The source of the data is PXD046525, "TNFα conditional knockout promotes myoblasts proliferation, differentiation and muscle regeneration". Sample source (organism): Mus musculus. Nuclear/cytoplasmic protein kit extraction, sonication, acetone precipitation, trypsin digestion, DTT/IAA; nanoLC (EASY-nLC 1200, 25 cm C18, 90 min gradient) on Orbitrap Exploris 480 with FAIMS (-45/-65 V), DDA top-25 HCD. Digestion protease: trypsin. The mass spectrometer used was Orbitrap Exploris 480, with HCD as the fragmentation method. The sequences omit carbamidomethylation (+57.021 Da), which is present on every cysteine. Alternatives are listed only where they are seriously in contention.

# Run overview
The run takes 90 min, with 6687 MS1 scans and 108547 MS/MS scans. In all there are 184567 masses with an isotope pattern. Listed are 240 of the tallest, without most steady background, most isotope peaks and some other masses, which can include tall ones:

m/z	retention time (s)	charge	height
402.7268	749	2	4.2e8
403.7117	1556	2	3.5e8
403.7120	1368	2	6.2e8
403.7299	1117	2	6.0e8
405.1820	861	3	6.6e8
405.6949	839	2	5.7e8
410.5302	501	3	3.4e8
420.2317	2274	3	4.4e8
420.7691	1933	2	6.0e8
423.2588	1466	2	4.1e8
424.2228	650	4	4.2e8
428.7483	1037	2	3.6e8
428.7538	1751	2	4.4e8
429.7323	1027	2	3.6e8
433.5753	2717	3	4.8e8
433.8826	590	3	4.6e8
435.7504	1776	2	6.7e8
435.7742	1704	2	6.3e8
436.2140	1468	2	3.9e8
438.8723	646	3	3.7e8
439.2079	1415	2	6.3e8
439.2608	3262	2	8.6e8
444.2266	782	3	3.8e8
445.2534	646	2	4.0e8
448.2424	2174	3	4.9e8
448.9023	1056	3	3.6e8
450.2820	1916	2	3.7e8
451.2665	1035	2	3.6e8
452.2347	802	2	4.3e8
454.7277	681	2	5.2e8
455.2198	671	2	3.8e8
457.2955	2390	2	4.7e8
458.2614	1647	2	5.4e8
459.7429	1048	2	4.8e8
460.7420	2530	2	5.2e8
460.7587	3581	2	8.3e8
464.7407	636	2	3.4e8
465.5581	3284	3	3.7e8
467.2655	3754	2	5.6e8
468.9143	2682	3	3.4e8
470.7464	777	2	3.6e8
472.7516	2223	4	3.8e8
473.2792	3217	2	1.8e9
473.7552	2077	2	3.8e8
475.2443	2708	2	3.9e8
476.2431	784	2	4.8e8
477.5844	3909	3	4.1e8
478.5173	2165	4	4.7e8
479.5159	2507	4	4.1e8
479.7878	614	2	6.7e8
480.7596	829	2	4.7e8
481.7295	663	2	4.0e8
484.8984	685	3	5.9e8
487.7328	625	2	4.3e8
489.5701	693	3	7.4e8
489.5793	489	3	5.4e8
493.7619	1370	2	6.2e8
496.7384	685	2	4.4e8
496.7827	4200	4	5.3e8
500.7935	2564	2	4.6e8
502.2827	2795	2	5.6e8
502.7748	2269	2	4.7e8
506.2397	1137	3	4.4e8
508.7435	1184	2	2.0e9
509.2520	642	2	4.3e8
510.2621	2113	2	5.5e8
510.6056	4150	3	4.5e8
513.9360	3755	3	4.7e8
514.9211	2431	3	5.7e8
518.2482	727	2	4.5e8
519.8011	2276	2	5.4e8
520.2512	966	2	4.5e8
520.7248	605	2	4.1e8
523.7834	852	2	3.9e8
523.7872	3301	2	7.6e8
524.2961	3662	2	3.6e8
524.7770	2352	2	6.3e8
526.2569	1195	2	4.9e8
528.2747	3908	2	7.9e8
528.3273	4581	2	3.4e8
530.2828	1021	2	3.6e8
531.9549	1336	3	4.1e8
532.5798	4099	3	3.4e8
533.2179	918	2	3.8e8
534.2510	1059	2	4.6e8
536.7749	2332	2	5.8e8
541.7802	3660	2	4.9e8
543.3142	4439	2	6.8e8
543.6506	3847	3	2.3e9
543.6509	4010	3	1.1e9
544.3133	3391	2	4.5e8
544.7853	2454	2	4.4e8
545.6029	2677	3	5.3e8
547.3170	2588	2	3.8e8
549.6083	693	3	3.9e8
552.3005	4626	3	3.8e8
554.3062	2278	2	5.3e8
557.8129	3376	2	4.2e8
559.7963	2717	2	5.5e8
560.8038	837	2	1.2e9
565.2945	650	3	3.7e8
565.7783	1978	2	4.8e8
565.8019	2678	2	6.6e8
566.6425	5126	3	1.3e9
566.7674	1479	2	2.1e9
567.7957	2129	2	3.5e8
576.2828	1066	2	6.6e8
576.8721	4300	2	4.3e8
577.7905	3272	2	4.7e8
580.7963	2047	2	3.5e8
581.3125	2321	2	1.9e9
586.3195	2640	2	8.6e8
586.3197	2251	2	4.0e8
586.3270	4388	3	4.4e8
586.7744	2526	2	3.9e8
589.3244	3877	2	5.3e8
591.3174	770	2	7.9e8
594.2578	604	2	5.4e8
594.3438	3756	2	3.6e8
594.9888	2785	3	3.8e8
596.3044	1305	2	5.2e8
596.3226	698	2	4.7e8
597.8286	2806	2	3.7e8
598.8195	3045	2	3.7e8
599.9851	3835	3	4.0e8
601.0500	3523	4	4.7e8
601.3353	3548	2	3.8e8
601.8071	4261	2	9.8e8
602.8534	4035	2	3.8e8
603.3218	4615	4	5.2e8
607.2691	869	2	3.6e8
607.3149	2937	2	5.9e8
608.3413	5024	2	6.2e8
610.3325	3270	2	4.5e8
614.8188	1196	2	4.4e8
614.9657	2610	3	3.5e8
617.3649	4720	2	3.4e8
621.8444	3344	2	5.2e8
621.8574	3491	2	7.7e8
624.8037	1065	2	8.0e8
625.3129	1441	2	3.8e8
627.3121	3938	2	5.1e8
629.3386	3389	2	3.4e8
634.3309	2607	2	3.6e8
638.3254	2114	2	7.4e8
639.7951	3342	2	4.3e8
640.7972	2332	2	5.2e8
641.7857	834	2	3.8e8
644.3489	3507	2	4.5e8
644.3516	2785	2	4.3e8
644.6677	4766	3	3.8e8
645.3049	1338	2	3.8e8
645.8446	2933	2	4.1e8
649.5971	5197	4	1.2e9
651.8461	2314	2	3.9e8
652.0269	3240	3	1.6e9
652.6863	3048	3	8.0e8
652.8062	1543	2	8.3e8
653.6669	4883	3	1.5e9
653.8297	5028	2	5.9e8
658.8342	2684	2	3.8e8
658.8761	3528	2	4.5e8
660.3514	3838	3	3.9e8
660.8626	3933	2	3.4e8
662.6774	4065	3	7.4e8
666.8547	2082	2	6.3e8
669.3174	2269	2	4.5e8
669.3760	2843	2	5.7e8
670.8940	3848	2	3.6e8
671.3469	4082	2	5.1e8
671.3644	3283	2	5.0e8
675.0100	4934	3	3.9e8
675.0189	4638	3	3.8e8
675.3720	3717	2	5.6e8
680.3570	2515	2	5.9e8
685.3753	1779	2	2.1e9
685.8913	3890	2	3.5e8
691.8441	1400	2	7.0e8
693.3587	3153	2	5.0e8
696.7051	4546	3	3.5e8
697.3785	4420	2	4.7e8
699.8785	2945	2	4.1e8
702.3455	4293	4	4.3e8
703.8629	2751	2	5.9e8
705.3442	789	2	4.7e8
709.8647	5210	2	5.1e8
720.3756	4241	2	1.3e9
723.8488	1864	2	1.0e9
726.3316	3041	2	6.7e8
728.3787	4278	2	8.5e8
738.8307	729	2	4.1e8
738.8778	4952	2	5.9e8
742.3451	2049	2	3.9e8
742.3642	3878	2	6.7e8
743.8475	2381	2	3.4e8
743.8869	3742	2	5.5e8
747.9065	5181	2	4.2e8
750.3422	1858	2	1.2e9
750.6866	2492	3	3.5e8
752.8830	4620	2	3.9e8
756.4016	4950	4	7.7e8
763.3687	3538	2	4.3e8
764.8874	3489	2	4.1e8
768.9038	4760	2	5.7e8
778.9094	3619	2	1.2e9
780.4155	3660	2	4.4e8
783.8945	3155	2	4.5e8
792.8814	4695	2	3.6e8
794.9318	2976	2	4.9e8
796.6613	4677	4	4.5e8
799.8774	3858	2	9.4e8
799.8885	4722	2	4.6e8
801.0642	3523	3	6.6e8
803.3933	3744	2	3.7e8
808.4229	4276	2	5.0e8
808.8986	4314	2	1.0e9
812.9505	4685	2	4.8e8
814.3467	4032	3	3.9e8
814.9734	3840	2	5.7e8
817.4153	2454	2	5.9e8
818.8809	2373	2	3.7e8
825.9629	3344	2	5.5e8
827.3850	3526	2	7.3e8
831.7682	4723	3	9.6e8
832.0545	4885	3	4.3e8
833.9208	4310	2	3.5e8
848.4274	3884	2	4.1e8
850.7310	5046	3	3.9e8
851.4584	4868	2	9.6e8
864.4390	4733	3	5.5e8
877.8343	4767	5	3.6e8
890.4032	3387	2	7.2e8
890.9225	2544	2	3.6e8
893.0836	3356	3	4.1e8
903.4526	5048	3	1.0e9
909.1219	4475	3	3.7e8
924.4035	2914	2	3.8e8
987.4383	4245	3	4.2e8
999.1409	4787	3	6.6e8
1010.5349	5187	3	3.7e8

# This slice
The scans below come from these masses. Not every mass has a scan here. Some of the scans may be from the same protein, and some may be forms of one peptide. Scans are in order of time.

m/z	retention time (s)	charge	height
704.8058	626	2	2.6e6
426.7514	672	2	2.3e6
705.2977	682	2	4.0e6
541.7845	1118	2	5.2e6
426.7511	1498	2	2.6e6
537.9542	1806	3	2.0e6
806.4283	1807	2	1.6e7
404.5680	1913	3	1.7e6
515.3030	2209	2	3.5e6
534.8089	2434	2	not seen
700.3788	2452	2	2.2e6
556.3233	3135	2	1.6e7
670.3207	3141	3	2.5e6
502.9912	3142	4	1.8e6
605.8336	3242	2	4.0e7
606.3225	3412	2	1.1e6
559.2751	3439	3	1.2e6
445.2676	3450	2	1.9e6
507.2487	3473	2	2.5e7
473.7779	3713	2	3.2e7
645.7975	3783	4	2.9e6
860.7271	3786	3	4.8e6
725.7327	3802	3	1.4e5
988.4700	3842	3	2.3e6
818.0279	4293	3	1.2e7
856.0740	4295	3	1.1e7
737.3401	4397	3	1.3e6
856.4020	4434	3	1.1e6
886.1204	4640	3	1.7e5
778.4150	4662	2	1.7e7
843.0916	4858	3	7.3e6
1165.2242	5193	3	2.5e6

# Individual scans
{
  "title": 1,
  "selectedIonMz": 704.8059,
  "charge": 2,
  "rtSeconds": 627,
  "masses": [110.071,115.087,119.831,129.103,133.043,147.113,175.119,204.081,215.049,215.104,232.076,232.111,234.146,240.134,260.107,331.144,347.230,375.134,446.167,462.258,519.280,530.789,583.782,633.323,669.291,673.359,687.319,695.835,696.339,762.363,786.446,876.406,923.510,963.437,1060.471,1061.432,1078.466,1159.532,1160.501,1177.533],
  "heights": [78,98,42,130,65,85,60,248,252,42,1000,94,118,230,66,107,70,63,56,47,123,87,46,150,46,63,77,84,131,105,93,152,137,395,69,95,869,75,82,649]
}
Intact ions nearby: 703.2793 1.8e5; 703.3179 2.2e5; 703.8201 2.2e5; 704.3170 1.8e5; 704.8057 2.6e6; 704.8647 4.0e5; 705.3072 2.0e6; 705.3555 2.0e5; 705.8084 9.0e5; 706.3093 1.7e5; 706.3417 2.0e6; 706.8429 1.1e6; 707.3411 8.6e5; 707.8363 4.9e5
Peak identities: 147.11 (y1+ +K), 234.15 (y2+ +S), 347.23 (y3+ +L), 462.26 (y4+ +D), 519.28 (y5+ +G), 633.32 (y6+ +N), 762.36 (y7+ +E), 876.41 (y8+ +N), 963.44 (y9+ +S), 1078.47 (y10+ +D), 1177.53 (y11+ +V), 669.29 (y12++ +C), 232.08 (b2+ +AC), 331.14 (b3+ +V), 446.17 (b4+ +D), 129.10 (y1-H2O+), 1061.43 (y10-NH3+), 1159.53 (y11-H2O+), 1160.50 (y11-NH3+), 204.08 (a2+), 215.10 (int VD), 232.11 (int CV-CO), 260.11 (int CV), 375.13 (int CVD), 133.04 (imm(C(cam)))
Match: ACVDSNENGDLSK - 99%

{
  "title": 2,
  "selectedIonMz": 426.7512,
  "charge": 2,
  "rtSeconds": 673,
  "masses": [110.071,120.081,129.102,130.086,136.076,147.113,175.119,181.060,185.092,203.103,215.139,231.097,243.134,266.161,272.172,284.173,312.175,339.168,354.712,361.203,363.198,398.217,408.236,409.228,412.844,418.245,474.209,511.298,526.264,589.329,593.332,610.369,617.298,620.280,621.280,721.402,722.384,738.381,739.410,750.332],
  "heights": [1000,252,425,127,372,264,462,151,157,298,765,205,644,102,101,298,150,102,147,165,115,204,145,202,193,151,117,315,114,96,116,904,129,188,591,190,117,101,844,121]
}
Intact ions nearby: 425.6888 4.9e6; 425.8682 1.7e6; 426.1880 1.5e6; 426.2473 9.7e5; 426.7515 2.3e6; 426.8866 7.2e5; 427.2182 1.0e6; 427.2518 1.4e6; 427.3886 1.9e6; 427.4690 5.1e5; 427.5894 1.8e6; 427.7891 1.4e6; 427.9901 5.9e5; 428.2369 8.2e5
Peak identities: 147.11 (y1+ +K), 284.17 (y2+ +H), 398.22 (y3+ +N), 511.30 (y4+ +I), 610.37 (y5+ +V), 739.41 (y6+ +E), 243.13 (b2+ +IE), 129.10 (y1-H2O+), 130.09 (y1-NH3+), 266.16 (y2-H2O+), 721.40 (y6-H2O+), 722.38 (y6-NH3+), 361.20 (y6-H2O++), 215.14 (a2+), 110.07 (imm(H))
Match: IEVINHK - 99%

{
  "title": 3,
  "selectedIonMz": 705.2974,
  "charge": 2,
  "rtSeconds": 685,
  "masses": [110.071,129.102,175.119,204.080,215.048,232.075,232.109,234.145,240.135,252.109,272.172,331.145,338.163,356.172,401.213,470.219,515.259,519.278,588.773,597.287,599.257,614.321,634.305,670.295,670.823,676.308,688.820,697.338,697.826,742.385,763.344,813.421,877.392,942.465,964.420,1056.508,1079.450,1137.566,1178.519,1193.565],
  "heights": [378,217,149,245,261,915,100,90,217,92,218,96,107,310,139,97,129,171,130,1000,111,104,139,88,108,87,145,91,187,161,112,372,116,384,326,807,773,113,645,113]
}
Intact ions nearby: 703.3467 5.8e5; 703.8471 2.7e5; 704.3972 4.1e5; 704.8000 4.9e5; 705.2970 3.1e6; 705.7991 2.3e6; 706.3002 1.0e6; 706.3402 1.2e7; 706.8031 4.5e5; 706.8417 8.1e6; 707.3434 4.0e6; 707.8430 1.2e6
Against scan 1, the neutral mass is about 0.98 Da heavier. The peaks in common include scan 1's b2+, b3+, y2+ and y5+. Shifted by that mass: that scan's y6+ to 634.31, y7+ to 763.34, y8+ to 877.39, y9+ to 964.42, y10+ to 1079.45.
Peak identities: 234.15 (y2+ +SK), 519.28 (y5+ +GDL), 634.31 (y6+ +N(deam)), 763.34 (y7+ +E), 877.39 (y8+ +N), 964.42 (y9+ +S), 1079.45 (y10+ +D), 1178.52 (y11+ +V), 232.08 (b2+ +AC), 331.15 (b3+ +V), 129.10 (y1-H2O+), 204.08 (a2+)
Match: ACVDSNEN(deam)GDLSK - 99%

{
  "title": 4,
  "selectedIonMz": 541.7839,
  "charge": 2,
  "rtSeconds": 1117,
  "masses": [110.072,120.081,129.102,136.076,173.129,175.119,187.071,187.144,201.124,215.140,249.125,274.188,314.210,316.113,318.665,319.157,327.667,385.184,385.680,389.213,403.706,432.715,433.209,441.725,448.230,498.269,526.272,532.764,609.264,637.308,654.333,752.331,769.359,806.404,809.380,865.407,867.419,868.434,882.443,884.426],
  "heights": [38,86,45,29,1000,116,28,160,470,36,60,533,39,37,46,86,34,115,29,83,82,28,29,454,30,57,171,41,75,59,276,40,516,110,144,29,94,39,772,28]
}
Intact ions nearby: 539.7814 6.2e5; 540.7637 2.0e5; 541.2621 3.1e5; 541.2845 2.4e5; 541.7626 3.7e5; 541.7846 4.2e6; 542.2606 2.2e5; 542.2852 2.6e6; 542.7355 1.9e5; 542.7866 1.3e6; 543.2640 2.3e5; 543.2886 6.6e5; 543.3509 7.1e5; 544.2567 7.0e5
Peak identities: 175.12 (y1+ +R), 274.19 (y2+ +V), 389.21 (y3+ +D), 526.27 (y4+ +H), 654.33 (y5+ +Q), 327.67 (y5++), 769.36 (y6+ +D), 385.18 (y6++), 882.44 (y7+ +L), 441.73 (y7++), 498.27 (y8++ +I), 201.12 (b2+ +SI), 314.21 (b3+ +L), 809.38 (b7+), 637.31 (y5-NH3+), 318.67 (y5-H2O++), 319.16 (y5-NH3++), 752.33 (y6-NH3+), 433.21 (y7-NH3++), 173.13 (a2+), 110.07 (imm(H))
Match: SILDQHDVR - 99%

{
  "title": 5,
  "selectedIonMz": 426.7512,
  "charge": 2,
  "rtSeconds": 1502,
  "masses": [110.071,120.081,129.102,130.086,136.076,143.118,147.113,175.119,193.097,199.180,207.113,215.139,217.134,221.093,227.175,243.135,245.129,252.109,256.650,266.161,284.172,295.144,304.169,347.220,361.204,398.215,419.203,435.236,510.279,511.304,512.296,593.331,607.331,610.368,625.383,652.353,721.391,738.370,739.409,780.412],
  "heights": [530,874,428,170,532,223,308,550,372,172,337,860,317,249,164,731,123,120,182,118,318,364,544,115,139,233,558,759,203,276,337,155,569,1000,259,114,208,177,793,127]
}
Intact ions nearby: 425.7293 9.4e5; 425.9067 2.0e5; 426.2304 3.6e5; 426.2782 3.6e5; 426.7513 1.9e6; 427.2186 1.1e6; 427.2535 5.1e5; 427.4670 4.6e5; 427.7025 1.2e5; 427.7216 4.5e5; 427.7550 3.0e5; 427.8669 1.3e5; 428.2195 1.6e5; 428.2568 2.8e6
The same precursor as scan 2, but 14 min later. The peaks in common include that scan's b2+, y1+, y2+, y3+, y4+, y5+ and y6+.
Peak identities: 147.11 (y1+ +K), 284.17 (y2+ +H), 398.22 (y3+ +N), 511.30 (y4+ +I), 610.37 (y5+ +V), 739.41 (y6+ +E), 243.14 (b2+ +IE), 129.10 (y1-H2O+), 130.09 (y1-NH3+), 266.16 (y2-H2O+), 361.20 (y6-H2O++), 215.14 (a2+), 110.07 (imm(H))
Match: IEVINHK - 99%

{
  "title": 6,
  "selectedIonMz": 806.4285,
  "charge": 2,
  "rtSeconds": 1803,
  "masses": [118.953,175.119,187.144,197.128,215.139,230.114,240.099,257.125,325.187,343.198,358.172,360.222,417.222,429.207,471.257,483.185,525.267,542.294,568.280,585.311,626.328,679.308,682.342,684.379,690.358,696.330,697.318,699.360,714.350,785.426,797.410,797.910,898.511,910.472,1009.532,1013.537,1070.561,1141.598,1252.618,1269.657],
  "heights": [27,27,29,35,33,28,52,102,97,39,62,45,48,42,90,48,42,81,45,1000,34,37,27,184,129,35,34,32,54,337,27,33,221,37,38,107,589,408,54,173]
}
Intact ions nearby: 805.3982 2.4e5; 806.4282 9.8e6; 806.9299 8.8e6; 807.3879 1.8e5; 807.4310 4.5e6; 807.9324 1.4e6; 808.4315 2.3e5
Peak identities: 175.12 (y1+ +R), 417.22 (y4+ +GGQ), 585.31 (y6+ +PA), 684.38 (y7+ +V), 785.43 (y8+ +T), 898.51 (y9+ +L), 1013.54 (y10+ +D), 1070.56 (y11+ +G), 1141.60 (y12+ +A), 1269.66 (y13+ +Q), 699.36 (y14++ +Q), 215.14 (b2+ +LT), 343.20 (b3+ +Q), 471.26 (b4+ +Q), 542.29 (b5+ +A), 568.28 (y6-NH3+), 1252.62 (y13-NH3+), 626.33 (y13-H2O++), 690.36 (y14-H2O++), 197.13 (b2-H2O+), 325.19 (b3-H2O+), 525.27 (b5-NH3+), 696.33 (b7-H2O+), 697.32 (b7-NH3+), 910.47 (b9-H2O+), 1009.53 (b10-H2O+), 187.14 (a2+), 797.91 (parent-NH3++), 230.11 (int TQ), 257.13 (int QQ), 358.17 (int TQQ), 429.21 (int TQQA)
Match: LTQQAGDLTVPAGGQR - 99%

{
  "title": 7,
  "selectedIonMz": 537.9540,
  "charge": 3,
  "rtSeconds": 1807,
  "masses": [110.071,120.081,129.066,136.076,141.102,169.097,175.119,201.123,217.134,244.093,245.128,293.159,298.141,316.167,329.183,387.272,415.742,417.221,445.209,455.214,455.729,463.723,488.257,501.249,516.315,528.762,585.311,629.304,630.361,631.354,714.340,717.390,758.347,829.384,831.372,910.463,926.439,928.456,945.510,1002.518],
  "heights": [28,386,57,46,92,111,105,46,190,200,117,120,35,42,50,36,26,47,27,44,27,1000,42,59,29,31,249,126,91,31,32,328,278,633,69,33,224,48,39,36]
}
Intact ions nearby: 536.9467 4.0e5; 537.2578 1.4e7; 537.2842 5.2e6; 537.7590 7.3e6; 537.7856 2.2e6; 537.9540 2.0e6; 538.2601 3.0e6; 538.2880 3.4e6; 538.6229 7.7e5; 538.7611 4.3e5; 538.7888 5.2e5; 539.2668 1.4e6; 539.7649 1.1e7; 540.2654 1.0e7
The same neutral mass as scan 6, in a different charge state and at about the same time. Recurring here: scan 6's y1+, y4+ and y6+.
Peak identities: 175.12 (y1+ +R), 417.22 (y4+ +GGQ), 488.26 (y5+ +A), 585.31 (y6+ +P), 293.16 (y6++), 714.34 (b7+), 910.46 (b9-H2O+)
Match: LTQQAGDLTVPAGGQR - 90%
Further peaks fit a co-eluting peptide: FPAEQYYR, 2+, precursor 537.26. Ions: 245.13 (b2+), 316.17 (b3+), 445.21 (b4+), 501.25 (y3+), 629.30 (y4+), 758.35 (y5+), 829.38 (y6+), 926.44 (y7+)

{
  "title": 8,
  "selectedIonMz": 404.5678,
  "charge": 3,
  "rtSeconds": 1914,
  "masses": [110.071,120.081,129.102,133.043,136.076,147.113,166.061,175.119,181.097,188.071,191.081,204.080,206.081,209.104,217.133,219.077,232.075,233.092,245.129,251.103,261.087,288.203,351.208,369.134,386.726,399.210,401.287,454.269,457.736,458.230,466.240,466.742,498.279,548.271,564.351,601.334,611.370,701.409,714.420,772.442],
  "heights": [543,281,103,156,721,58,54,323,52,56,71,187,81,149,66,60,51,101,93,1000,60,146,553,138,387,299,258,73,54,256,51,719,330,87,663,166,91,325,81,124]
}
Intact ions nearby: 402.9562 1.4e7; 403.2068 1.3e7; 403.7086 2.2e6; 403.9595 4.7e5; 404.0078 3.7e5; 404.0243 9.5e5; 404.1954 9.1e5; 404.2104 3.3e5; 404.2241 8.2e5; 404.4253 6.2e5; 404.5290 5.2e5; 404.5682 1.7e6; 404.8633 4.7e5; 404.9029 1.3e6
Peak identities: 175.12 (y1+ +R), 399.21 (y3+ +SH), 498.28 (y4+ +V), 454.27 (b4+), 601.33 (b5+ +F), 714.42 (b6+ +I), 110.07 (imm(H)), 120.08 (imm(F))
Match: KDLPFIVSHR - 98%

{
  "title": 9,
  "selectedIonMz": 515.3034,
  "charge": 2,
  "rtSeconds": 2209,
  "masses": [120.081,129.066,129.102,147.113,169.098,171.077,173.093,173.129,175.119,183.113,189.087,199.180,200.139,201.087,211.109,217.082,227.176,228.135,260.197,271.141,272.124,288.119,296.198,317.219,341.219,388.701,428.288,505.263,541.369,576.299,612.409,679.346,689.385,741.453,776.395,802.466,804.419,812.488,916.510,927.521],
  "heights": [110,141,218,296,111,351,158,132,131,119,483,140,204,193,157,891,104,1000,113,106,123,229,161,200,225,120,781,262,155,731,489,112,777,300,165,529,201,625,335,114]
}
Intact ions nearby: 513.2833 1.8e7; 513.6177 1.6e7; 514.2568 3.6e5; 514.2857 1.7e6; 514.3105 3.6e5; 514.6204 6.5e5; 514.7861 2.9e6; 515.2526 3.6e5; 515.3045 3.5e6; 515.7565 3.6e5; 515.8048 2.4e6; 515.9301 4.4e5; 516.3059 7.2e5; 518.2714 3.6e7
Peak identities: 147.11 (y1+ +K), 505.26 (y5+), 576.30 (y6+ +A), 689.39 (y7+ +L), 802.47 (y8+ +I), 916.51 (y9+ +N), 228.14 (b2+ +IN), 341.22 (b3+ +I), 129.10 (y1-H2O+), 211.11 (b2-NH3+), 200.14 (a2+), 288.12 (int GET)
Match: INILAGETAK - 99%

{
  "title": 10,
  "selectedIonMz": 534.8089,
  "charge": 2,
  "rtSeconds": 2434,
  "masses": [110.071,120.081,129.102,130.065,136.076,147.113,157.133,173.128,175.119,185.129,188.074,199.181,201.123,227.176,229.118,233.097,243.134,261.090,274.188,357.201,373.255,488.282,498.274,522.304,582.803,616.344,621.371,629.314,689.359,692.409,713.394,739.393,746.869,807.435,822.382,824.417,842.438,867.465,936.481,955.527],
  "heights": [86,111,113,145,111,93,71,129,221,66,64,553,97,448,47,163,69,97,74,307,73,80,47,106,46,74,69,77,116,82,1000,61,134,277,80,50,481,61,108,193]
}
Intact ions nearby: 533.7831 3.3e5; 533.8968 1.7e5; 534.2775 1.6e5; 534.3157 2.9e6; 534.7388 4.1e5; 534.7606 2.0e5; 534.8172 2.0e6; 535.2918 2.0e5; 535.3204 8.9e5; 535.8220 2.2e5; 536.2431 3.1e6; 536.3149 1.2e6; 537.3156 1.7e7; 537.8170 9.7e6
Peak identities: 175.12 (y1+ +R), 274.19 (y2+ +V), 373.26 (y3+ +V), 488.28 (y4+ +D), 616.34 (y5+ +Q), 713.39 (y6+ +P), 357.20 (y6++), 842.44 (y7+ +E), 955.53 (y8+ +L), 227.18 (b2+ +IL), 199.18 (a2+), 243.13 (int LE)
Match: ILEPQDVVR - 99%

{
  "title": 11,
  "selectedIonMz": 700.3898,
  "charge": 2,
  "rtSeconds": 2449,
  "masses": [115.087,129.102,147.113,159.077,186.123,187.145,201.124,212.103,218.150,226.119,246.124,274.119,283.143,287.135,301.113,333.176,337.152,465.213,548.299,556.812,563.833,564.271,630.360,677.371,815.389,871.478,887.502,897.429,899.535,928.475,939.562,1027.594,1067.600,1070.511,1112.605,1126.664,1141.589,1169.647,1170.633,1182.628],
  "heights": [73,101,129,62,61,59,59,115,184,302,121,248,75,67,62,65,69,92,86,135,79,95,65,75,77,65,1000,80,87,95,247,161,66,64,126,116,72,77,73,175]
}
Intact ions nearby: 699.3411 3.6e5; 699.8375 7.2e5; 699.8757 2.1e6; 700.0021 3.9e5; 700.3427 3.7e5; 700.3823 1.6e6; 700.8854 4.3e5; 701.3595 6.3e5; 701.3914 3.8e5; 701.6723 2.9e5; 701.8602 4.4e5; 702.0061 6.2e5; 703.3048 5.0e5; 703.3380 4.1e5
Peak identities: 147.11 (y1+ +K), 218.15 (y2+ +A), 333.18 (y3+ +N(deam)), 899.54 (y8+), 1027.59 (y9+ +Q), 1126.66 (y10+ +V), 563.83 (y10++), 274.12 (b2+ +SW), 871.48 (b7+), 1067.60 (b9+ +PV), 1182.63 (b10+ +N(deam)), 129.10 (y1-H2O+), 201.12 (y2-NH3+), 246.12 (a2+)
Match: SWVQTLRPVN(deam)AK - 99%

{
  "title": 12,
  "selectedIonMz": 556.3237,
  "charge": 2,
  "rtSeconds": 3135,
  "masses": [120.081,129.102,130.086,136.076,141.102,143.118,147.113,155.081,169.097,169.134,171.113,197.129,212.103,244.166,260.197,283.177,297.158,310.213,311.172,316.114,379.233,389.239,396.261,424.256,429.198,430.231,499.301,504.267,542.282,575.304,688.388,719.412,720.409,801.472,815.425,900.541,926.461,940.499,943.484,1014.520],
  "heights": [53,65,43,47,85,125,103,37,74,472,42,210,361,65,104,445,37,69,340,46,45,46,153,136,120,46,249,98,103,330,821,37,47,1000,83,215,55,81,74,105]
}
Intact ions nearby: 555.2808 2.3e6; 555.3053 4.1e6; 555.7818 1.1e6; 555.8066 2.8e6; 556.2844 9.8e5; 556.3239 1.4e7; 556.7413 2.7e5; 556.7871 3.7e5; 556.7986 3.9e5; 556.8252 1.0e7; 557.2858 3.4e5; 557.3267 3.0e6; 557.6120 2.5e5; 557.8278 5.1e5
Peak identities: 147.11 (y1+ +K), 260.20 (y2+ +I), 389.24 (y3+ +E), 504.27 (y4+ +D), 575.30 (y5+ +A), 688.39 (y6+ +L), 801.47 (y7+ +I), 900.54 (y8+ +V), 499.30 (y9++ +P), 212.10 (b3+ +GGP), 311.17 (b4+ +V), 424.26 (b5+ +I), 129.10 (y1-H2O+), 130.09 (y1-NH3+), 283.18 (a4+), 396.26 (a5+), 155.08 (int GP), 169.13 (int PV-CO), 197.13 (int PV), 310.21 (int PVI), 316.11 (int ADE), 429.20 (int LADE)
Match: GGPVILADEIK - 99%

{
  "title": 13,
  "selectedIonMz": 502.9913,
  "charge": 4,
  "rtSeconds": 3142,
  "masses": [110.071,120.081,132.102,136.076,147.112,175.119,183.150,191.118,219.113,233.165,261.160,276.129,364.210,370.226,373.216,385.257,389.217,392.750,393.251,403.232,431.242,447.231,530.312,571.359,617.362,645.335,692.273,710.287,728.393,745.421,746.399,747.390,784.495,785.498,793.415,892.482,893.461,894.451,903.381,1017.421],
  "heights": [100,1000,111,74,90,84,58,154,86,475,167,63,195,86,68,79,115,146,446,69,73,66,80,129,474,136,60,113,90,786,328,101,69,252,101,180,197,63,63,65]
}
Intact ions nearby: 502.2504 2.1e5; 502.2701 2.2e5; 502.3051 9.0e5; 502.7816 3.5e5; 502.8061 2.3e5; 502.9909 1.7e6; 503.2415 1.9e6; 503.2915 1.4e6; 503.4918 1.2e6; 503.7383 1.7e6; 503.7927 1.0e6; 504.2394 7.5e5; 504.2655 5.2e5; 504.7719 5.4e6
Peak identities: 147.11 (y1+ +K), 431.24 (y3+ +HF), 530.31 (y4+ +V), 645.34 (y5+ +D), 893.46 (y7+ +FT), 447.23 (y7++), 110.07 (imm(H)), 120.08 (imm(F)), 136.08 (imm(Y))
Match: VNESSHYDLAFTDVHFK - 90%

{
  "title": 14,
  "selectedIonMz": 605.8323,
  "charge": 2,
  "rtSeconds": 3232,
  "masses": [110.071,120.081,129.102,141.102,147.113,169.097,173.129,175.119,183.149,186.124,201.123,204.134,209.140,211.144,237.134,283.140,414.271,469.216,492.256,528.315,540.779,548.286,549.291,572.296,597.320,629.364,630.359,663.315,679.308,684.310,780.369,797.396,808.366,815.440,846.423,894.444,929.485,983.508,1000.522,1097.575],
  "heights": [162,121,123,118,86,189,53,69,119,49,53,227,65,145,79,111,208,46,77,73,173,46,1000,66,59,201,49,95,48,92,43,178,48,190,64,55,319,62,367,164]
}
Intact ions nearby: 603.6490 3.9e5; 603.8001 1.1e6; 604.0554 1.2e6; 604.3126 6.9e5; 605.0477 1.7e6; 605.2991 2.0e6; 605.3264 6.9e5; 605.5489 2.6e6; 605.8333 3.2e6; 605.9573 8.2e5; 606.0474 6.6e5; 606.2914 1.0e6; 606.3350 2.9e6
Peak identities: 147.11 (y1+ +K), 204.13 (y2+ +G), 414.27 (y4+ +PL), 528.32 (y5+ +N), 629.36 (y6+ +T), 815.44 (y7+ +W), 929.49 (y8+ +N), 1000.52 (y9+ +A), 1097.58 (y10+ +P), 549.29 (y10++), 211.14 (b2+ +IP), 797.40 (b7+), 894.44 (b8+ +P), 129.10 (y1-H2O+), 186.12 (y2-H2O+), 492.26 (y9-NH3++), 540.78 (y10-NH3++), 780.37 (b7-NH3+), 183.15 (a2+), 597.32 (parent-NH3++), 141.10 (int PA-CO), 169.10 (int PA), 283.14 (int PAN), 469.22 (int PANW), 684.31 (int PANWTN)
Match: IPANWTNPLGK - 99%

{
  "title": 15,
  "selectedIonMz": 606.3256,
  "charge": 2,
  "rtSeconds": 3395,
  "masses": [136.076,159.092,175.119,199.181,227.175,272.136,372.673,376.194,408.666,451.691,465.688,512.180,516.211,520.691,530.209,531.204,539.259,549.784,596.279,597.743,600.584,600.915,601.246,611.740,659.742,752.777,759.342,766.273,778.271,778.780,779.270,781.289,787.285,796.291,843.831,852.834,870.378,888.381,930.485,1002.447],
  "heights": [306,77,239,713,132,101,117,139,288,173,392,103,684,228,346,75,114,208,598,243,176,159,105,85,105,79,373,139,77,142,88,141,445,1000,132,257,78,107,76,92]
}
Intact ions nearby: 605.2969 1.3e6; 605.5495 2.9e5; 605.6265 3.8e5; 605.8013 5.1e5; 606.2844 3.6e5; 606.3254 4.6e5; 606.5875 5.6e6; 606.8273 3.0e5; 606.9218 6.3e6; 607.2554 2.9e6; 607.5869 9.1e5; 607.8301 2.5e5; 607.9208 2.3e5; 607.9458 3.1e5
Peak identities: -
Match: unidentified

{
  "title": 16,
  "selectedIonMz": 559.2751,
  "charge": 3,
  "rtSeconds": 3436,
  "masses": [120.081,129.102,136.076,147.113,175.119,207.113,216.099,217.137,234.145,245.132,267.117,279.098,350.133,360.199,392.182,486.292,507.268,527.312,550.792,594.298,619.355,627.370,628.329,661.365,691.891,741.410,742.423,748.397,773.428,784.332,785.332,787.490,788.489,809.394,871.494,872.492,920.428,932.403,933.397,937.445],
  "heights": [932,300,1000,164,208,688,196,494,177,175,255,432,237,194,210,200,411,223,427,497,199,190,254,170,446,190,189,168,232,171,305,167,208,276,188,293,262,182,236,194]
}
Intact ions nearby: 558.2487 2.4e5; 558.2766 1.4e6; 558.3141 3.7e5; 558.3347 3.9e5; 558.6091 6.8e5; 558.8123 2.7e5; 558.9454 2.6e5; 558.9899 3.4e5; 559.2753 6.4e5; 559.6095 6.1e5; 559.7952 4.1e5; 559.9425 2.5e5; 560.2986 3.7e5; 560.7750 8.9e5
Peak identities: 175.12 (y1+ +R), 360.20 (y3+ +AN), 507.27 (y4+ +F), 594.30 (y5+ +S), 809.39 (y7+ +NT), 937.45 (y8+ +Q), 350.13 (b3+ +AYD), 920.43 (y8-NH3+), 207.11 (a2+), 216.10 (int NT), 279.10 (int YD), 392.18 (int DYL), 120.08 (imm(F)), 136.08 (imm(Y))
Match: AYDYLIQNTSFANR - 99%

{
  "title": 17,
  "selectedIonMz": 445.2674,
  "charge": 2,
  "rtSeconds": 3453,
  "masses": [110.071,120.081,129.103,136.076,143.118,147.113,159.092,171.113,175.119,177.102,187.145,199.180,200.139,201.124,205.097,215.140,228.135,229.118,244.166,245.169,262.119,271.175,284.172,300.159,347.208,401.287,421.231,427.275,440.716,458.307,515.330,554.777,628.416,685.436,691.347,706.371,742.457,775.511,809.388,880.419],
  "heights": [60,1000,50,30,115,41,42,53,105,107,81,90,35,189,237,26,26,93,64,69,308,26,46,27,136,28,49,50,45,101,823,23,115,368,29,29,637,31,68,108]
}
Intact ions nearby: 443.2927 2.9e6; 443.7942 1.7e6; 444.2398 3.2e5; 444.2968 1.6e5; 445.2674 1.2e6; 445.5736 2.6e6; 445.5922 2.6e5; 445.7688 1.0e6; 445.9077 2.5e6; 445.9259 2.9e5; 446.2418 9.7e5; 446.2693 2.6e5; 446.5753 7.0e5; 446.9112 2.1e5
Peak identities: 175.12 (y1+ +R), 401.29 (y3+ +IL), 458.31 (y4+ +G), 515.33 (y5+ +G), 628.42 (y6+ +I), 685.44 (y7+ +G), 742.46 (y8+ +G), 205.10 (b2+ +FG), 262.12 (b3+ +G), 271.18 (y2-NH3+), 177.10 (a2+), 143.12 (int GI-CO), 171.11 (int GI), 228.14 (int GGI), 120.08 (imm(F))
Match: FGGIGGILR - 99%

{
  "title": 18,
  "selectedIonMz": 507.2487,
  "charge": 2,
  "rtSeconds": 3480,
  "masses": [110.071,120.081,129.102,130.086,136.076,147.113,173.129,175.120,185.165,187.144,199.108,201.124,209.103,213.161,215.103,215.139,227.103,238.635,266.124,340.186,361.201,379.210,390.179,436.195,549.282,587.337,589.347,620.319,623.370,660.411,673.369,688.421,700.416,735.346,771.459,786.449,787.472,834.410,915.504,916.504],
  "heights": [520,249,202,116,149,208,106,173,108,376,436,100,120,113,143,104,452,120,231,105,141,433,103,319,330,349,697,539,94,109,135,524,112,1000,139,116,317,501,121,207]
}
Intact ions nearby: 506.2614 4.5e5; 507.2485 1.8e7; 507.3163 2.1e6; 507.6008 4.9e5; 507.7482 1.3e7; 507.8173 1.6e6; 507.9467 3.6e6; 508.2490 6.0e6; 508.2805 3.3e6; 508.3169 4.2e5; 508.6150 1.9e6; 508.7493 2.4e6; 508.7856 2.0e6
Peak identities: -
Match: unidentified
Seems to contain ions of: HQLPLVVDAICTR, 3+, precursor 507.95. Ions: 175.12 (y1+), 266.12 (b2+), 379.21 (b3+), 436.20 (y3+), 549.28 (y4+), 589.35 (b5+), 620.32 (y5+), 735.35 (y6+), 834.41 (y7+)

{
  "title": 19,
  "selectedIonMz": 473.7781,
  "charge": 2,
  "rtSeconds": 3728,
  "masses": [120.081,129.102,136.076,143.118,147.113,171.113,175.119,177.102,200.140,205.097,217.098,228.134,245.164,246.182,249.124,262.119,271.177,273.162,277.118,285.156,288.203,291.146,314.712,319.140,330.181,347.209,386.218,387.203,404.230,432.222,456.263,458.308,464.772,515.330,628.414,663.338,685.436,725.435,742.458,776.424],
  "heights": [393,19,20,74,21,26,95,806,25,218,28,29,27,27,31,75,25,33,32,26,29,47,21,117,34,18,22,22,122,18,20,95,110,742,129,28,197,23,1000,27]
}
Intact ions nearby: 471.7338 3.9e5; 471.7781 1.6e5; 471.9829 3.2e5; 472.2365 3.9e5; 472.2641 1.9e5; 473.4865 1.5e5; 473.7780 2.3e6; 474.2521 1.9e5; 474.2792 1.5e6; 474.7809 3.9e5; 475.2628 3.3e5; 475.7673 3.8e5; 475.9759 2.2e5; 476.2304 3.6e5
Relative to scan 17, the neutral mass is about 57.02 Da heavier. Shared peaks include scan 17's y1+, y4+, y5+, y6+, y7+ and y8+. Shifted by that mass: scan 17's b2+ to 262.12 (b3+ here), b3+ to 319.14 (b4+ here).
Peak identities: 175.12 (y1+ +R), 288.20 (y2+ +L), 458.31 (y4+ +GI), 515.33 (y5+ +G), 628.41 (y6+ +I), 314.71 (y6++), 685.44 (y7+ +G), 742.46 (y8+ +G), 205.10 (b2+ +GF), 262.12 (b3+ +G), 319.14 (b4+ +G), 432.22 (b5+ +I), 271.18 (y2-NH3+), 725.44 (y8-NH3+), 177.10 (a2+), 291.15 (a4+), 404.23 (a5+), 464.77 (parent-H2O++), 143.12 (int GI-CO), 171.11 (int GI), 228.13 (int GGI), 285.16 (int GGIG), 120.08 (imm(F))
Match: GFGGIGGILR - 99%

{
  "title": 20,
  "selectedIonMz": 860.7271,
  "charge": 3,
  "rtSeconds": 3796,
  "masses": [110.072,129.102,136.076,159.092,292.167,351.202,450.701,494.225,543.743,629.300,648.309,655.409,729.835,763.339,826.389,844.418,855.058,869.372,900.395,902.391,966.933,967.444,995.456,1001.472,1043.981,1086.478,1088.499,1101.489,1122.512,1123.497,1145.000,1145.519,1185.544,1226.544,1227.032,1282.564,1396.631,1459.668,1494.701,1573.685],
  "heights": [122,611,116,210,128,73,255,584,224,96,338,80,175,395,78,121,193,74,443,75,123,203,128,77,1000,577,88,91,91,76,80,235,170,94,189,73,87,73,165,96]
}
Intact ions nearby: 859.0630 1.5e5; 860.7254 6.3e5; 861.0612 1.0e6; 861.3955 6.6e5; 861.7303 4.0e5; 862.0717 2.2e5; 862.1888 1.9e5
Peak identities: 763.34 (y6+), 900.40 (y7+ +H), 450.70 (y7++), 1086.48 (y8+ +W), 543.74 (y8++), 1185.54 (y9+ +V), 729.84 (y11++ +CL), 1573.69 (y12+ +D), 1043.98 (y17++), 1101.49 (y18++ +D), 1145.00 (y19++ +S), 1226.54 (y20++ +Y), 292.17 (b2+ +KY), 494.23 (b4+ +SD), 648.31 (b6+ +PG), 844.42 (b8+ +PV), 1122.51 (b10+ +YD), 1282.56 (b11+ +C), 1494.70 (b13+ +LV), 966.93 (b16++ +WHD), 995.46 (b17++ +G), 351.20 (a3+), 855.06 (parent-NH3+++), 110.07 (imm(H)), 136.08 (imm(Y)), 159.09 (imm(W))
Match: KYSDPGPVYDCLVWHDGETWR - 99%

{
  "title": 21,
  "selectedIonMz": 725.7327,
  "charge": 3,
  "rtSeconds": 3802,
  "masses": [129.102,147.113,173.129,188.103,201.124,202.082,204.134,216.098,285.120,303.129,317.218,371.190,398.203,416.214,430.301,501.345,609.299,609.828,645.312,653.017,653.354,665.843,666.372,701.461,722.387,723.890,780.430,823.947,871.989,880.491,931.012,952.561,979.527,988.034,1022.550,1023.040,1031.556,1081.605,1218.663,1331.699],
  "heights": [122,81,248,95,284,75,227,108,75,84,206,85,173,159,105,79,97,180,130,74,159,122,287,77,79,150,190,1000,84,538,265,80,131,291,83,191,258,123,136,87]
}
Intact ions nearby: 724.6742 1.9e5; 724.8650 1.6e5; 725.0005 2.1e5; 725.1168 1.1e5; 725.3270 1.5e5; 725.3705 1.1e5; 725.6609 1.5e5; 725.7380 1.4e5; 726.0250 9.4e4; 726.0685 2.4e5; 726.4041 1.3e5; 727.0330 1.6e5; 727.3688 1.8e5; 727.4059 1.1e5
Peak identities: 147.11 (y1+ +K), 204.13 (y2+ +G), 317.22 (y3+ +L), 430.30 (y4+ +L), 501.35 (y5+ +A), 701.46 (y7+ +SL), 952.56 (y9+ +NH), 1081.61 (y10+ +E), 1218.66 (y11+ +H), 609.83 (y11++), 666.37 (y12++ +I), 723.89 (y13++ +D), 780.43 (y14++ +L), 823.95 (y15++ +S), 880.49 (y16++ +L), 931.01 (y17++ +T), 988.03 (y18++ +N), 1031.56 (y19++ +S), 201.12 (b2+ +LS), 416.21 (b4+ +NT), 129.10 (y1-H2O+), 979.53 (y18-NH3++), 1022.55 (y19-H2O++), 1023.04 (y19-NH3++), 398.20 (b4-H2O+), 173.13 (a2+), 188.10 (int NT-CO), 202.08 (int SN), 216.10 (int NT), 285.12 (int SNT-H2O), 303.13 (int SNT)
Match: LSNTLSLDIHENHSLALLGK - 99%

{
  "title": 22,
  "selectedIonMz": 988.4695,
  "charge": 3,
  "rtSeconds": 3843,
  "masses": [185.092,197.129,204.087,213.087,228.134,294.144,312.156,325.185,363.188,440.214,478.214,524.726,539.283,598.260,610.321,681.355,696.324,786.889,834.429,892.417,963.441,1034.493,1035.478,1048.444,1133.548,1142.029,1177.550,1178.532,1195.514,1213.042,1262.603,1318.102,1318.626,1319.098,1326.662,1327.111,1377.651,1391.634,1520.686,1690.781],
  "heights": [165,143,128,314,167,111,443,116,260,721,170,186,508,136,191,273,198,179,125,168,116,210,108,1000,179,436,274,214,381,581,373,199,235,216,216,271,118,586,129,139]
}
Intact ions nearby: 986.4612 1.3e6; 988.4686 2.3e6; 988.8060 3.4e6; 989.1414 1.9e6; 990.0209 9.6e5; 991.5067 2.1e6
Peak identities: 363.19 (y3+ +SEK), 478.21 (y4+ +N(deam)), 1048.44 (y9+), 524.73 (y9++), 1195.51 (y10+ +F), 598.26 (y10++), 1391.63 (y12+ +PV), 696.32 (y12++), 1520.69 (y13+ +E), 1690.78 (y15+ +GI), 1142.03 (y21++), 1177.55 (y22++ +A), 1262.60 (y24++ +VA), 213.09 (b2+ +DP), 312.16 (b3+ +V), 440.21 (b4+ +Q), 539.28 (b5+ +V), 610.32 (b6+ +A), 681.36 (b7+ +A), 786.89 (b16++), 1318.10 (y25-NH3++), 294.14 (b3-H2O+), 963.44 (b10-NH3+), 185.09 (a2+), 197.13 (int PV), 228.13 (int VQ), 325.19 (int PVQ)
Match: DPVQVAAPSDHGVGIEPVFPENTEN(deam)SEK - 85%

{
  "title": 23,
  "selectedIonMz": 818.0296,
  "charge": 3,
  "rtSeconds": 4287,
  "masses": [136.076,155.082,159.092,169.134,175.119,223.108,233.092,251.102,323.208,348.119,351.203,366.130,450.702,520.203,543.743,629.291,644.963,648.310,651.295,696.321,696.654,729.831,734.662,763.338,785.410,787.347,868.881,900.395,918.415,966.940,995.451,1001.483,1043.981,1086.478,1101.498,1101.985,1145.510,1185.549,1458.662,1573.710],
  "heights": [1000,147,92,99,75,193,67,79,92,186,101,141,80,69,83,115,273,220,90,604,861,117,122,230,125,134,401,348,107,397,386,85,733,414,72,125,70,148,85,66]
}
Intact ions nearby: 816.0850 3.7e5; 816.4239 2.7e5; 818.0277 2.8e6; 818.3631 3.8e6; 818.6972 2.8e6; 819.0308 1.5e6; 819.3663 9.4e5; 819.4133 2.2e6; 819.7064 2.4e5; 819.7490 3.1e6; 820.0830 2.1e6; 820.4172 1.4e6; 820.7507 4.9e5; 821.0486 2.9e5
Compared with scan 20, this peptide measures about 128.09 Da lighter. Recurring here: scan 20's y7+, y7++, y8+, y8++, y9+, y11++, y17++ and y18++. Shifted by that mass: that scan's b4+ to 366.13 (b3+ here).
Peak identities: 175.12 (y1+ +R), 648.31 (y5+), 763.34 (y6+ +D), 900.40 (y7+ +H), 450.70 (y7++), 1086.48 (y8+ +W), 543.74 (y8++), 1185.55 (y9+ +V), 1458.66 (y11+ +CL), 729.83 (y11++), 787.35 (y12++ +D), 868.88 (y13++ +Y), 918.42 (y14++ +V), 966.94 (y15++ +P), 995.45 (y16++ +G), 1043.98 (y17++ +P), 696.32 (y17+++), 1101.50 (y18++ +D), 734.66 (y18+++), 251.10 (b2+ +YS), 366.13 (b3+ +D), 520.20 (b5+ +PG), 233.09 (b2-H2O+), 348.12 (b3-H2O+), 223.11 (a2+), 155.08 (int PG), 351.20 (int PGPV), 629.29 (int PGPVYD), 136.08 (imm(Y)), 159.09 (imm(W)), 696.65 (y17+++ 13C)
Match: YSDPGPVYDCLVWHDGETWR - 99%

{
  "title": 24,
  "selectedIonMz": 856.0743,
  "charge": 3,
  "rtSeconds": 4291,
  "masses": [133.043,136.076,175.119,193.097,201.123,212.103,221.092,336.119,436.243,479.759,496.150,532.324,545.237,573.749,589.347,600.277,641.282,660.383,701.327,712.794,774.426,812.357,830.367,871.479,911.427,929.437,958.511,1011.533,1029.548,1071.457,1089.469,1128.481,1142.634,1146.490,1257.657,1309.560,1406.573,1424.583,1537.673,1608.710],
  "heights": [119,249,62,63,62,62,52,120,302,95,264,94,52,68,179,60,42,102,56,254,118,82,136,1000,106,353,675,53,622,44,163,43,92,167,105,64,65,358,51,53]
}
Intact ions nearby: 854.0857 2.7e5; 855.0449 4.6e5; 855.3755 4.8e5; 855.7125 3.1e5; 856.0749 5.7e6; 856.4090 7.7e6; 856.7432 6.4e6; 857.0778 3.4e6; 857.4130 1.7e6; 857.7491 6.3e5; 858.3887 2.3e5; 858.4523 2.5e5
Peak identities: 175.12 (y1+ +R), 532.32 (y4+ +PLF), 589.35 (y5+ +G), 660.38 (y6+ +A), 774.43 (y7+ +N), 871.48 (y8+ +P), 436.24 (y8++), 958.51 (y9+ +S), 479.76 (y9++), 1029.55 (y10+ +A), 1142.63 (y11+ +I), 1257.66 (y12+ +D), 600.28 (b5+), 701.33 (b6+ +T), 830.37 (b7+ +E), 929.44 (b8+ +V), 1089.47 (b9+ +C), 545.24 (b9++), 1146.49 (b10+ +G), 573.75 (b10++), 1309.56 (b11+ +Y), 1424.58 (b12+ +D), 712.79 (b12++), 1537.67 (b13+ +I), 1608.71 (b14+ +A), 1011.53 (y10-H2O+), 812.36 (b7-H2O+), 911.43 (b8-H2O+), 1071.46 (b9-H2O+), 1128.48 (b10-H2O+), 1406.57 (b12-H2O+), 193.10 (int GY-CO), 212.10 (int PN), 221.09 (int GY), 336.12 (int GYD), 496.15 (int CGYD), 133.04 (imm(C(cam))), 136.08 (imm(Y))
Match: EGLHYTEVCGYDIASPNAGPLFR - 99%

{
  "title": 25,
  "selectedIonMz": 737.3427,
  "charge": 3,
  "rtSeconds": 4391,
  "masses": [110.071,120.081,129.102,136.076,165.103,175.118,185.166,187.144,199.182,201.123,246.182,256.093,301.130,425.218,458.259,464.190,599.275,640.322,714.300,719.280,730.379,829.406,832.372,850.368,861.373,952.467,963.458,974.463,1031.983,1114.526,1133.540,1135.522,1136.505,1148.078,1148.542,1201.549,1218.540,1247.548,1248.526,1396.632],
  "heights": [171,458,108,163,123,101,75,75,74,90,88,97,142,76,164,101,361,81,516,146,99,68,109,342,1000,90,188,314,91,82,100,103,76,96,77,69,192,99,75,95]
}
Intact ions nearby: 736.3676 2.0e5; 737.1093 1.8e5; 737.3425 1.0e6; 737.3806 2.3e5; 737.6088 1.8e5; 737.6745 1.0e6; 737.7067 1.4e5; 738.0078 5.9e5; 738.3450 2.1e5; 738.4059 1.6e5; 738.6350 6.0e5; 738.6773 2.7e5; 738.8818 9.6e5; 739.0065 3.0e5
Peak identities: -
Match: unidentified

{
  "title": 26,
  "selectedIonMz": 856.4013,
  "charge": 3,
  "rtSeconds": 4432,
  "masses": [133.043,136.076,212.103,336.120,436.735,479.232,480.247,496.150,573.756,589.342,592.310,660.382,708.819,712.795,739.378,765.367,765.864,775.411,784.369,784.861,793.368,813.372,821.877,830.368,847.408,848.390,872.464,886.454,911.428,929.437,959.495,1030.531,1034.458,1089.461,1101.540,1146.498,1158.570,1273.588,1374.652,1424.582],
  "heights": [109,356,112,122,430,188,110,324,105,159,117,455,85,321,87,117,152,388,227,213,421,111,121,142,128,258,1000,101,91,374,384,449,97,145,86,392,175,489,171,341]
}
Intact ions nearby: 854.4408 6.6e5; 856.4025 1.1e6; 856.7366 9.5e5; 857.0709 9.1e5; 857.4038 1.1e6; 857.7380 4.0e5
Against scan 24, this peptide measures about 0.98 Da heavier. Recurring here: that scan's b7+, b8+, b9+, b10+, b12+, b12++, y5+ and y6+. Moved by the same mass, divided by the ion's charge: that scan's y7+ to 775.41, y8+ to 872.46, y8++ to 436.74, y9+ to 959.50, y9++ to 480.25.
Peak identities: 589.34 (y5+), 660.38 (y6+ +A), 775.41 (y7+ +N(deam)), 872.46 (y8+ +P), 436.74 (y8++), 959.50 (y9+ +S), 480.25 (y9++), 1030.53 (y10+ +A), 830.37 (b7+), 929.44 (b8+ +V), 1089.46 (b9+ +C), 1146.50 (b10+ +G), 1424.58 (b12+ +YD), 712.80 (b12++), 911.43 (b8-H2O+), 336.12 (int GYD), 496.15 (int CGYD), 133.04 (imm(C(cam))), 136.08 (imm(Y))
Match: EGLHYTEVCGYDIASPN(deam)AGPLFR - 99%

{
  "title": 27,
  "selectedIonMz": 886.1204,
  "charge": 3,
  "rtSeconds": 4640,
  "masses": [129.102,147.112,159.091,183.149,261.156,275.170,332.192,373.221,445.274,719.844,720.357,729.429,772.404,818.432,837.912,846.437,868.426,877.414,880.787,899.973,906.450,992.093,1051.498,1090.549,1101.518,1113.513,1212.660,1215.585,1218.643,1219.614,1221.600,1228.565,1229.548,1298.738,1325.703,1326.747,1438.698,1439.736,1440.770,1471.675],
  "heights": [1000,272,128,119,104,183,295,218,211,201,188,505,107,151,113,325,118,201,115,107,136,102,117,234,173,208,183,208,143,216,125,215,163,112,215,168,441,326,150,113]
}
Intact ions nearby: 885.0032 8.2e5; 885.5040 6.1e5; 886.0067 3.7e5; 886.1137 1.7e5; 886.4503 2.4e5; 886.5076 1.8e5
Peak identities: 147.11 (y1+ +K), 261.16 (y2+ +N), 1113.51 (y9+), 1228.57 (y10+ +N(deam)), 1438.70 (y12+ +PI), 719.84 (y12++), 1101.52 (y18++), 846.44 (b7+), 1090.55 (b9+ +PF), 1218.64 (b10+ +K), 772.40 (b13++ +PIN(deam)), 129.10 (y1-H2O+), 818.43 (a7+), 373.22 (int PFK)
Match: KVNIDFEPFKPIN(deam)TSLYLCDNK - 90%

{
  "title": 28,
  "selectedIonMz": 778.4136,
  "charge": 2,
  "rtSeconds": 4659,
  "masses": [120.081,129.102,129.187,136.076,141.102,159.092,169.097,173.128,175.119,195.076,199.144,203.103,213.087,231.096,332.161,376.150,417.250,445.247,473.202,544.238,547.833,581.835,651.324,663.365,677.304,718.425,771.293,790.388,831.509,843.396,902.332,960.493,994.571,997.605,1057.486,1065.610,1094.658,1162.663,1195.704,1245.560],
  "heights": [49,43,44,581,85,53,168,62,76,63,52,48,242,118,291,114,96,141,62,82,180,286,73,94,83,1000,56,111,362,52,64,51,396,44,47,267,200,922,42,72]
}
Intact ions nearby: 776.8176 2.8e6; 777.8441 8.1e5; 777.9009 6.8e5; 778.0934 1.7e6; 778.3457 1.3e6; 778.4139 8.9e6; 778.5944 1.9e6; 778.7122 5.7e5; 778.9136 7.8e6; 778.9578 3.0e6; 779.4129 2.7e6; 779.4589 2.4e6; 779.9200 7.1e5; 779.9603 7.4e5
Peak identities: 175.12 (y1+ +R), 718.43 (y6+), 831.51 (y7+ +L), 994.57 (y8+ +Y), 1065.61 (y9+ +A), 1162.66 (y10+ +P), 581.84 (y10++), 663.37 (y11++ +Y), 231.10 (b2+ +ET), 213.09 (b2-H2O+), 376.15 (b3-H2O+), 473.20 (b4-H2O+), 544.24 (b5-H2O+), 203.10 (a2+), 141.10 (int PA-CO), 169.10 (int PA), 332.16 (int YPA), 445.25 (int PAYL), 136.08 (imm(Y))
Match: ETYPAYLPLYVAR - 99%
Further peaks fit a co-eluting peptide: HYYFCMMTEAEQDKWQAVLQDCVR, 4+, precursor 777.84. Ions: 677.30 (y5+), 771.29 (b5+), 790.39 (y6+), 902.33 (b6+), 960.49 (y8+)

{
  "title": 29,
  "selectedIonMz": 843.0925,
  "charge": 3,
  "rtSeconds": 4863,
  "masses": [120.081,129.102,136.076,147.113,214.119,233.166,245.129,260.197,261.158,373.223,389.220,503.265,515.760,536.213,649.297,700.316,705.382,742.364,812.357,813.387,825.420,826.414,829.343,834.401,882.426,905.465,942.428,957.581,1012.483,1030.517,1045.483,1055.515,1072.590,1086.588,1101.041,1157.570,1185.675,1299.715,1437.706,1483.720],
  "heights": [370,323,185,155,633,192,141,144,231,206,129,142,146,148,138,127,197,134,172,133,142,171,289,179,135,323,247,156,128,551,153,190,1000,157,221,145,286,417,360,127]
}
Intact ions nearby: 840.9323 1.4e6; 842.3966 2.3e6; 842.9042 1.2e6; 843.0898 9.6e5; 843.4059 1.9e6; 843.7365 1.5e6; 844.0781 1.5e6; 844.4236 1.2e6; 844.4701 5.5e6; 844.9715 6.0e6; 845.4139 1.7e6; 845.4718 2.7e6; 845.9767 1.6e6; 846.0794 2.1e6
Peak identities: 147.11 (y1+ +K), 261.16 (y2+ +N), 536.21 (y4+ +CD), 649.30 (y5+ +L), 812.36 (y6+ +Y), 1012.48 (y8+ +SL), 1437.71 (y12+), 905.47 (y15++ +PFK), 1101.04 (y18++ +DFE), 1157.57 (y19++ +I), 214.12 (b2+ +VN), 129.10 (y1-H2O+), 373.22 (int PFK), 120.08 (imm(F)), 136.08 (imm(Y))
Match: VNIDFEPFKPINTSLYLCDNK - 99%
Further peaks fit a co-eluting peptide: LPEADDIQYPSMLLLTADHDDR, 3+, precursor 843.41. Ions: 829.34 (y7+), 882.43 (b8+), 942.43 (y8+), 1045.48 (b9+), 1055.52 (y9+), 1483.72 (y13+)

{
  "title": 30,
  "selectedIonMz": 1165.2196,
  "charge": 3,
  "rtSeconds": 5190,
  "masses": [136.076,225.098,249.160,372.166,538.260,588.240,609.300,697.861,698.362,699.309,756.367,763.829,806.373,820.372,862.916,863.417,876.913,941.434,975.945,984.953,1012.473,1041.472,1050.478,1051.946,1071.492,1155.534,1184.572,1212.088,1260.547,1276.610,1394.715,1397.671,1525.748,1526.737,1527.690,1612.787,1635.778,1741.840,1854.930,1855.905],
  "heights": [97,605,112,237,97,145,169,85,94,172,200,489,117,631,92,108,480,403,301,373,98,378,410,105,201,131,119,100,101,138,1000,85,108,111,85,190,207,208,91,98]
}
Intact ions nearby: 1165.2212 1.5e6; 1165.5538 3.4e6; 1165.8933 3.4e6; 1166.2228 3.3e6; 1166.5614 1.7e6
Peak identities: 538.26 (y4+), 609.30 (y5+ +A), 756.37 (y6+ +F), 1071.49 (y8+ +EW), 1184.57 (y9+ +L), 1394.72 (y11+ +PL), 697.86 (y11++), 1525.75 (y12+ +M), 1612.79 (y13+ +S), 1741.84 (y14+ +E), 1854.93 (y15+ +I), 225.10 (b2+ +SH), 372.17 (b3+ +F), 588.24 (b5+ +TD), 1260.55 (b11+), 699.31 (b12++ +H), 763.83 (b13++ +E), 820.37 (b14++ +L), 876.91 (b15++ +I), 941.43 (b16++ +E), 984.95 (b17++ +S), 1050.48 (b18++ +M), 1155.53 (b20++ +PL), 1212.09 (b21++ +L), 1276.61 (b22++ +E), 862.92 (y14-NH3++), 975.95 (b17-H2O++), 1041.47 (b18-H2O++), 136.08 (imm(Y)), 698.36 (y11++ 13C), 863.42 (y14-NH3++ 13C)
Match: SHFTDKETGQEHELIESMPLLEWFANNYK - 99%

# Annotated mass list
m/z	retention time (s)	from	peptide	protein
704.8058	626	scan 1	ACVDSNENGDLSK	Tpp2
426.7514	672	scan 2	IEVINHK	Tpp2
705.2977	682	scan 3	ACVDSNEN(deam)GDLSK	Tpp2
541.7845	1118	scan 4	SILDQHDVR	Prxl2b
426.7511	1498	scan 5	IEVINHK	Tpp2
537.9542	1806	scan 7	LTQQAGDLTVPAGGQR	Arfip1
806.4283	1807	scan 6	LTQQAGDLTVPAGGQR	Arfip1
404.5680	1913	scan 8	KDLPFIVSHR	Tpp2
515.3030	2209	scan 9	INILAGETAK	Ubiad1
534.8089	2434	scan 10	ILEPQDVVR	Ubiad1
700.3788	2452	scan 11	SWVQTLRPVN(deam)AK	Tpp2
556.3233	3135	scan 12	GGPVILADEIK	Arfip1
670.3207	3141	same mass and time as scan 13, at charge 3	VNESSHYDLAFTDVHFK	Tpp2
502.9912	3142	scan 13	VNESSHYDLAFTDVHFK	Tpp2
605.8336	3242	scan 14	IPANWTNPLGK	Tpp2
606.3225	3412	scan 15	unknown	-
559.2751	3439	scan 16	AYDYLIQNTSFANR	Tpp2
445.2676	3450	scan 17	FGGIGGILR	Etf1
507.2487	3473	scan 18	unknown	-
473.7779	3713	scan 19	GFGGIGGILR	Etf1
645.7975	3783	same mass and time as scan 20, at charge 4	KYSDPGPVYDCLVWHDGETWR	Tpp2
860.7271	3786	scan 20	KYSDPGPVYDCLVWHDGETWR	Tpp2
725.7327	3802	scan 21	LSNTLSLDIHENHSLALLGK	Tpp2
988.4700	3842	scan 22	DPVQVAAPSDHGVGIEPVFPENTEN(deam)SEK	Tpp2
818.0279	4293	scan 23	YSDPGPVYDCLVWHDGETWR	Tpp2
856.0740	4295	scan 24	EGLHYTEVCGYDIASPNAGPLFR	Tpp2
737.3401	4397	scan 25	unknown	-
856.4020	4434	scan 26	EGLHYTEVCGYDIASPN(deam)AGPLFR	Tpp2
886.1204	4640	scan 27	KVNIDFEPFKPIN(deam)TSLYLCDNK	Etf1
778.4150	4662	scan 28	ETYPAYLPLYVAR	Tpp2
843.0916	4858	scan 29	VNIDFEPFKPINTSLYLCDNK	Etf1
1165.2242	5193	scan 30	SHFTDKETGQEHELIESMPLLEWFANNYK	Etf1

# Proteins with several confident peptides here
- Scans 1, 2, 3, 5, 8, 11, 13, 14, 16, 20, 21, 22, 23, 24, 26 and 28: 13 peptides of Tripeptidyl-peptidase 2 (Tpp2, Q64514). These scans cover residues 99-109, 187-220, 315-321, 507-520, 537-564, 606-628, 639-655, 792-803, 904-933 and 1060-1072 of its 1262 residues.
- Scans 6, 7 and 12: 2 peptides of Arfaptin-1 (Arfip1, G5E8V9). These scans cover residues 88-103 and 108-118 of its 373 residues.
- Scans 9 and 10: 2 peptides of UbiA prenyltransferase domain-containing protein 1 (Ubiad1, Q9DC60). These scans cover residues 11-20 and 123-131 of its 336 residues.
- Scans 17, 19, 27, 29 and 30: 5 peptides of Eukaryotic peptide chain release factor subunit 1 (Etf1, Q8BWY3). These scans cover residues 109-130, 355-383 and 405-414 of its 437 residues.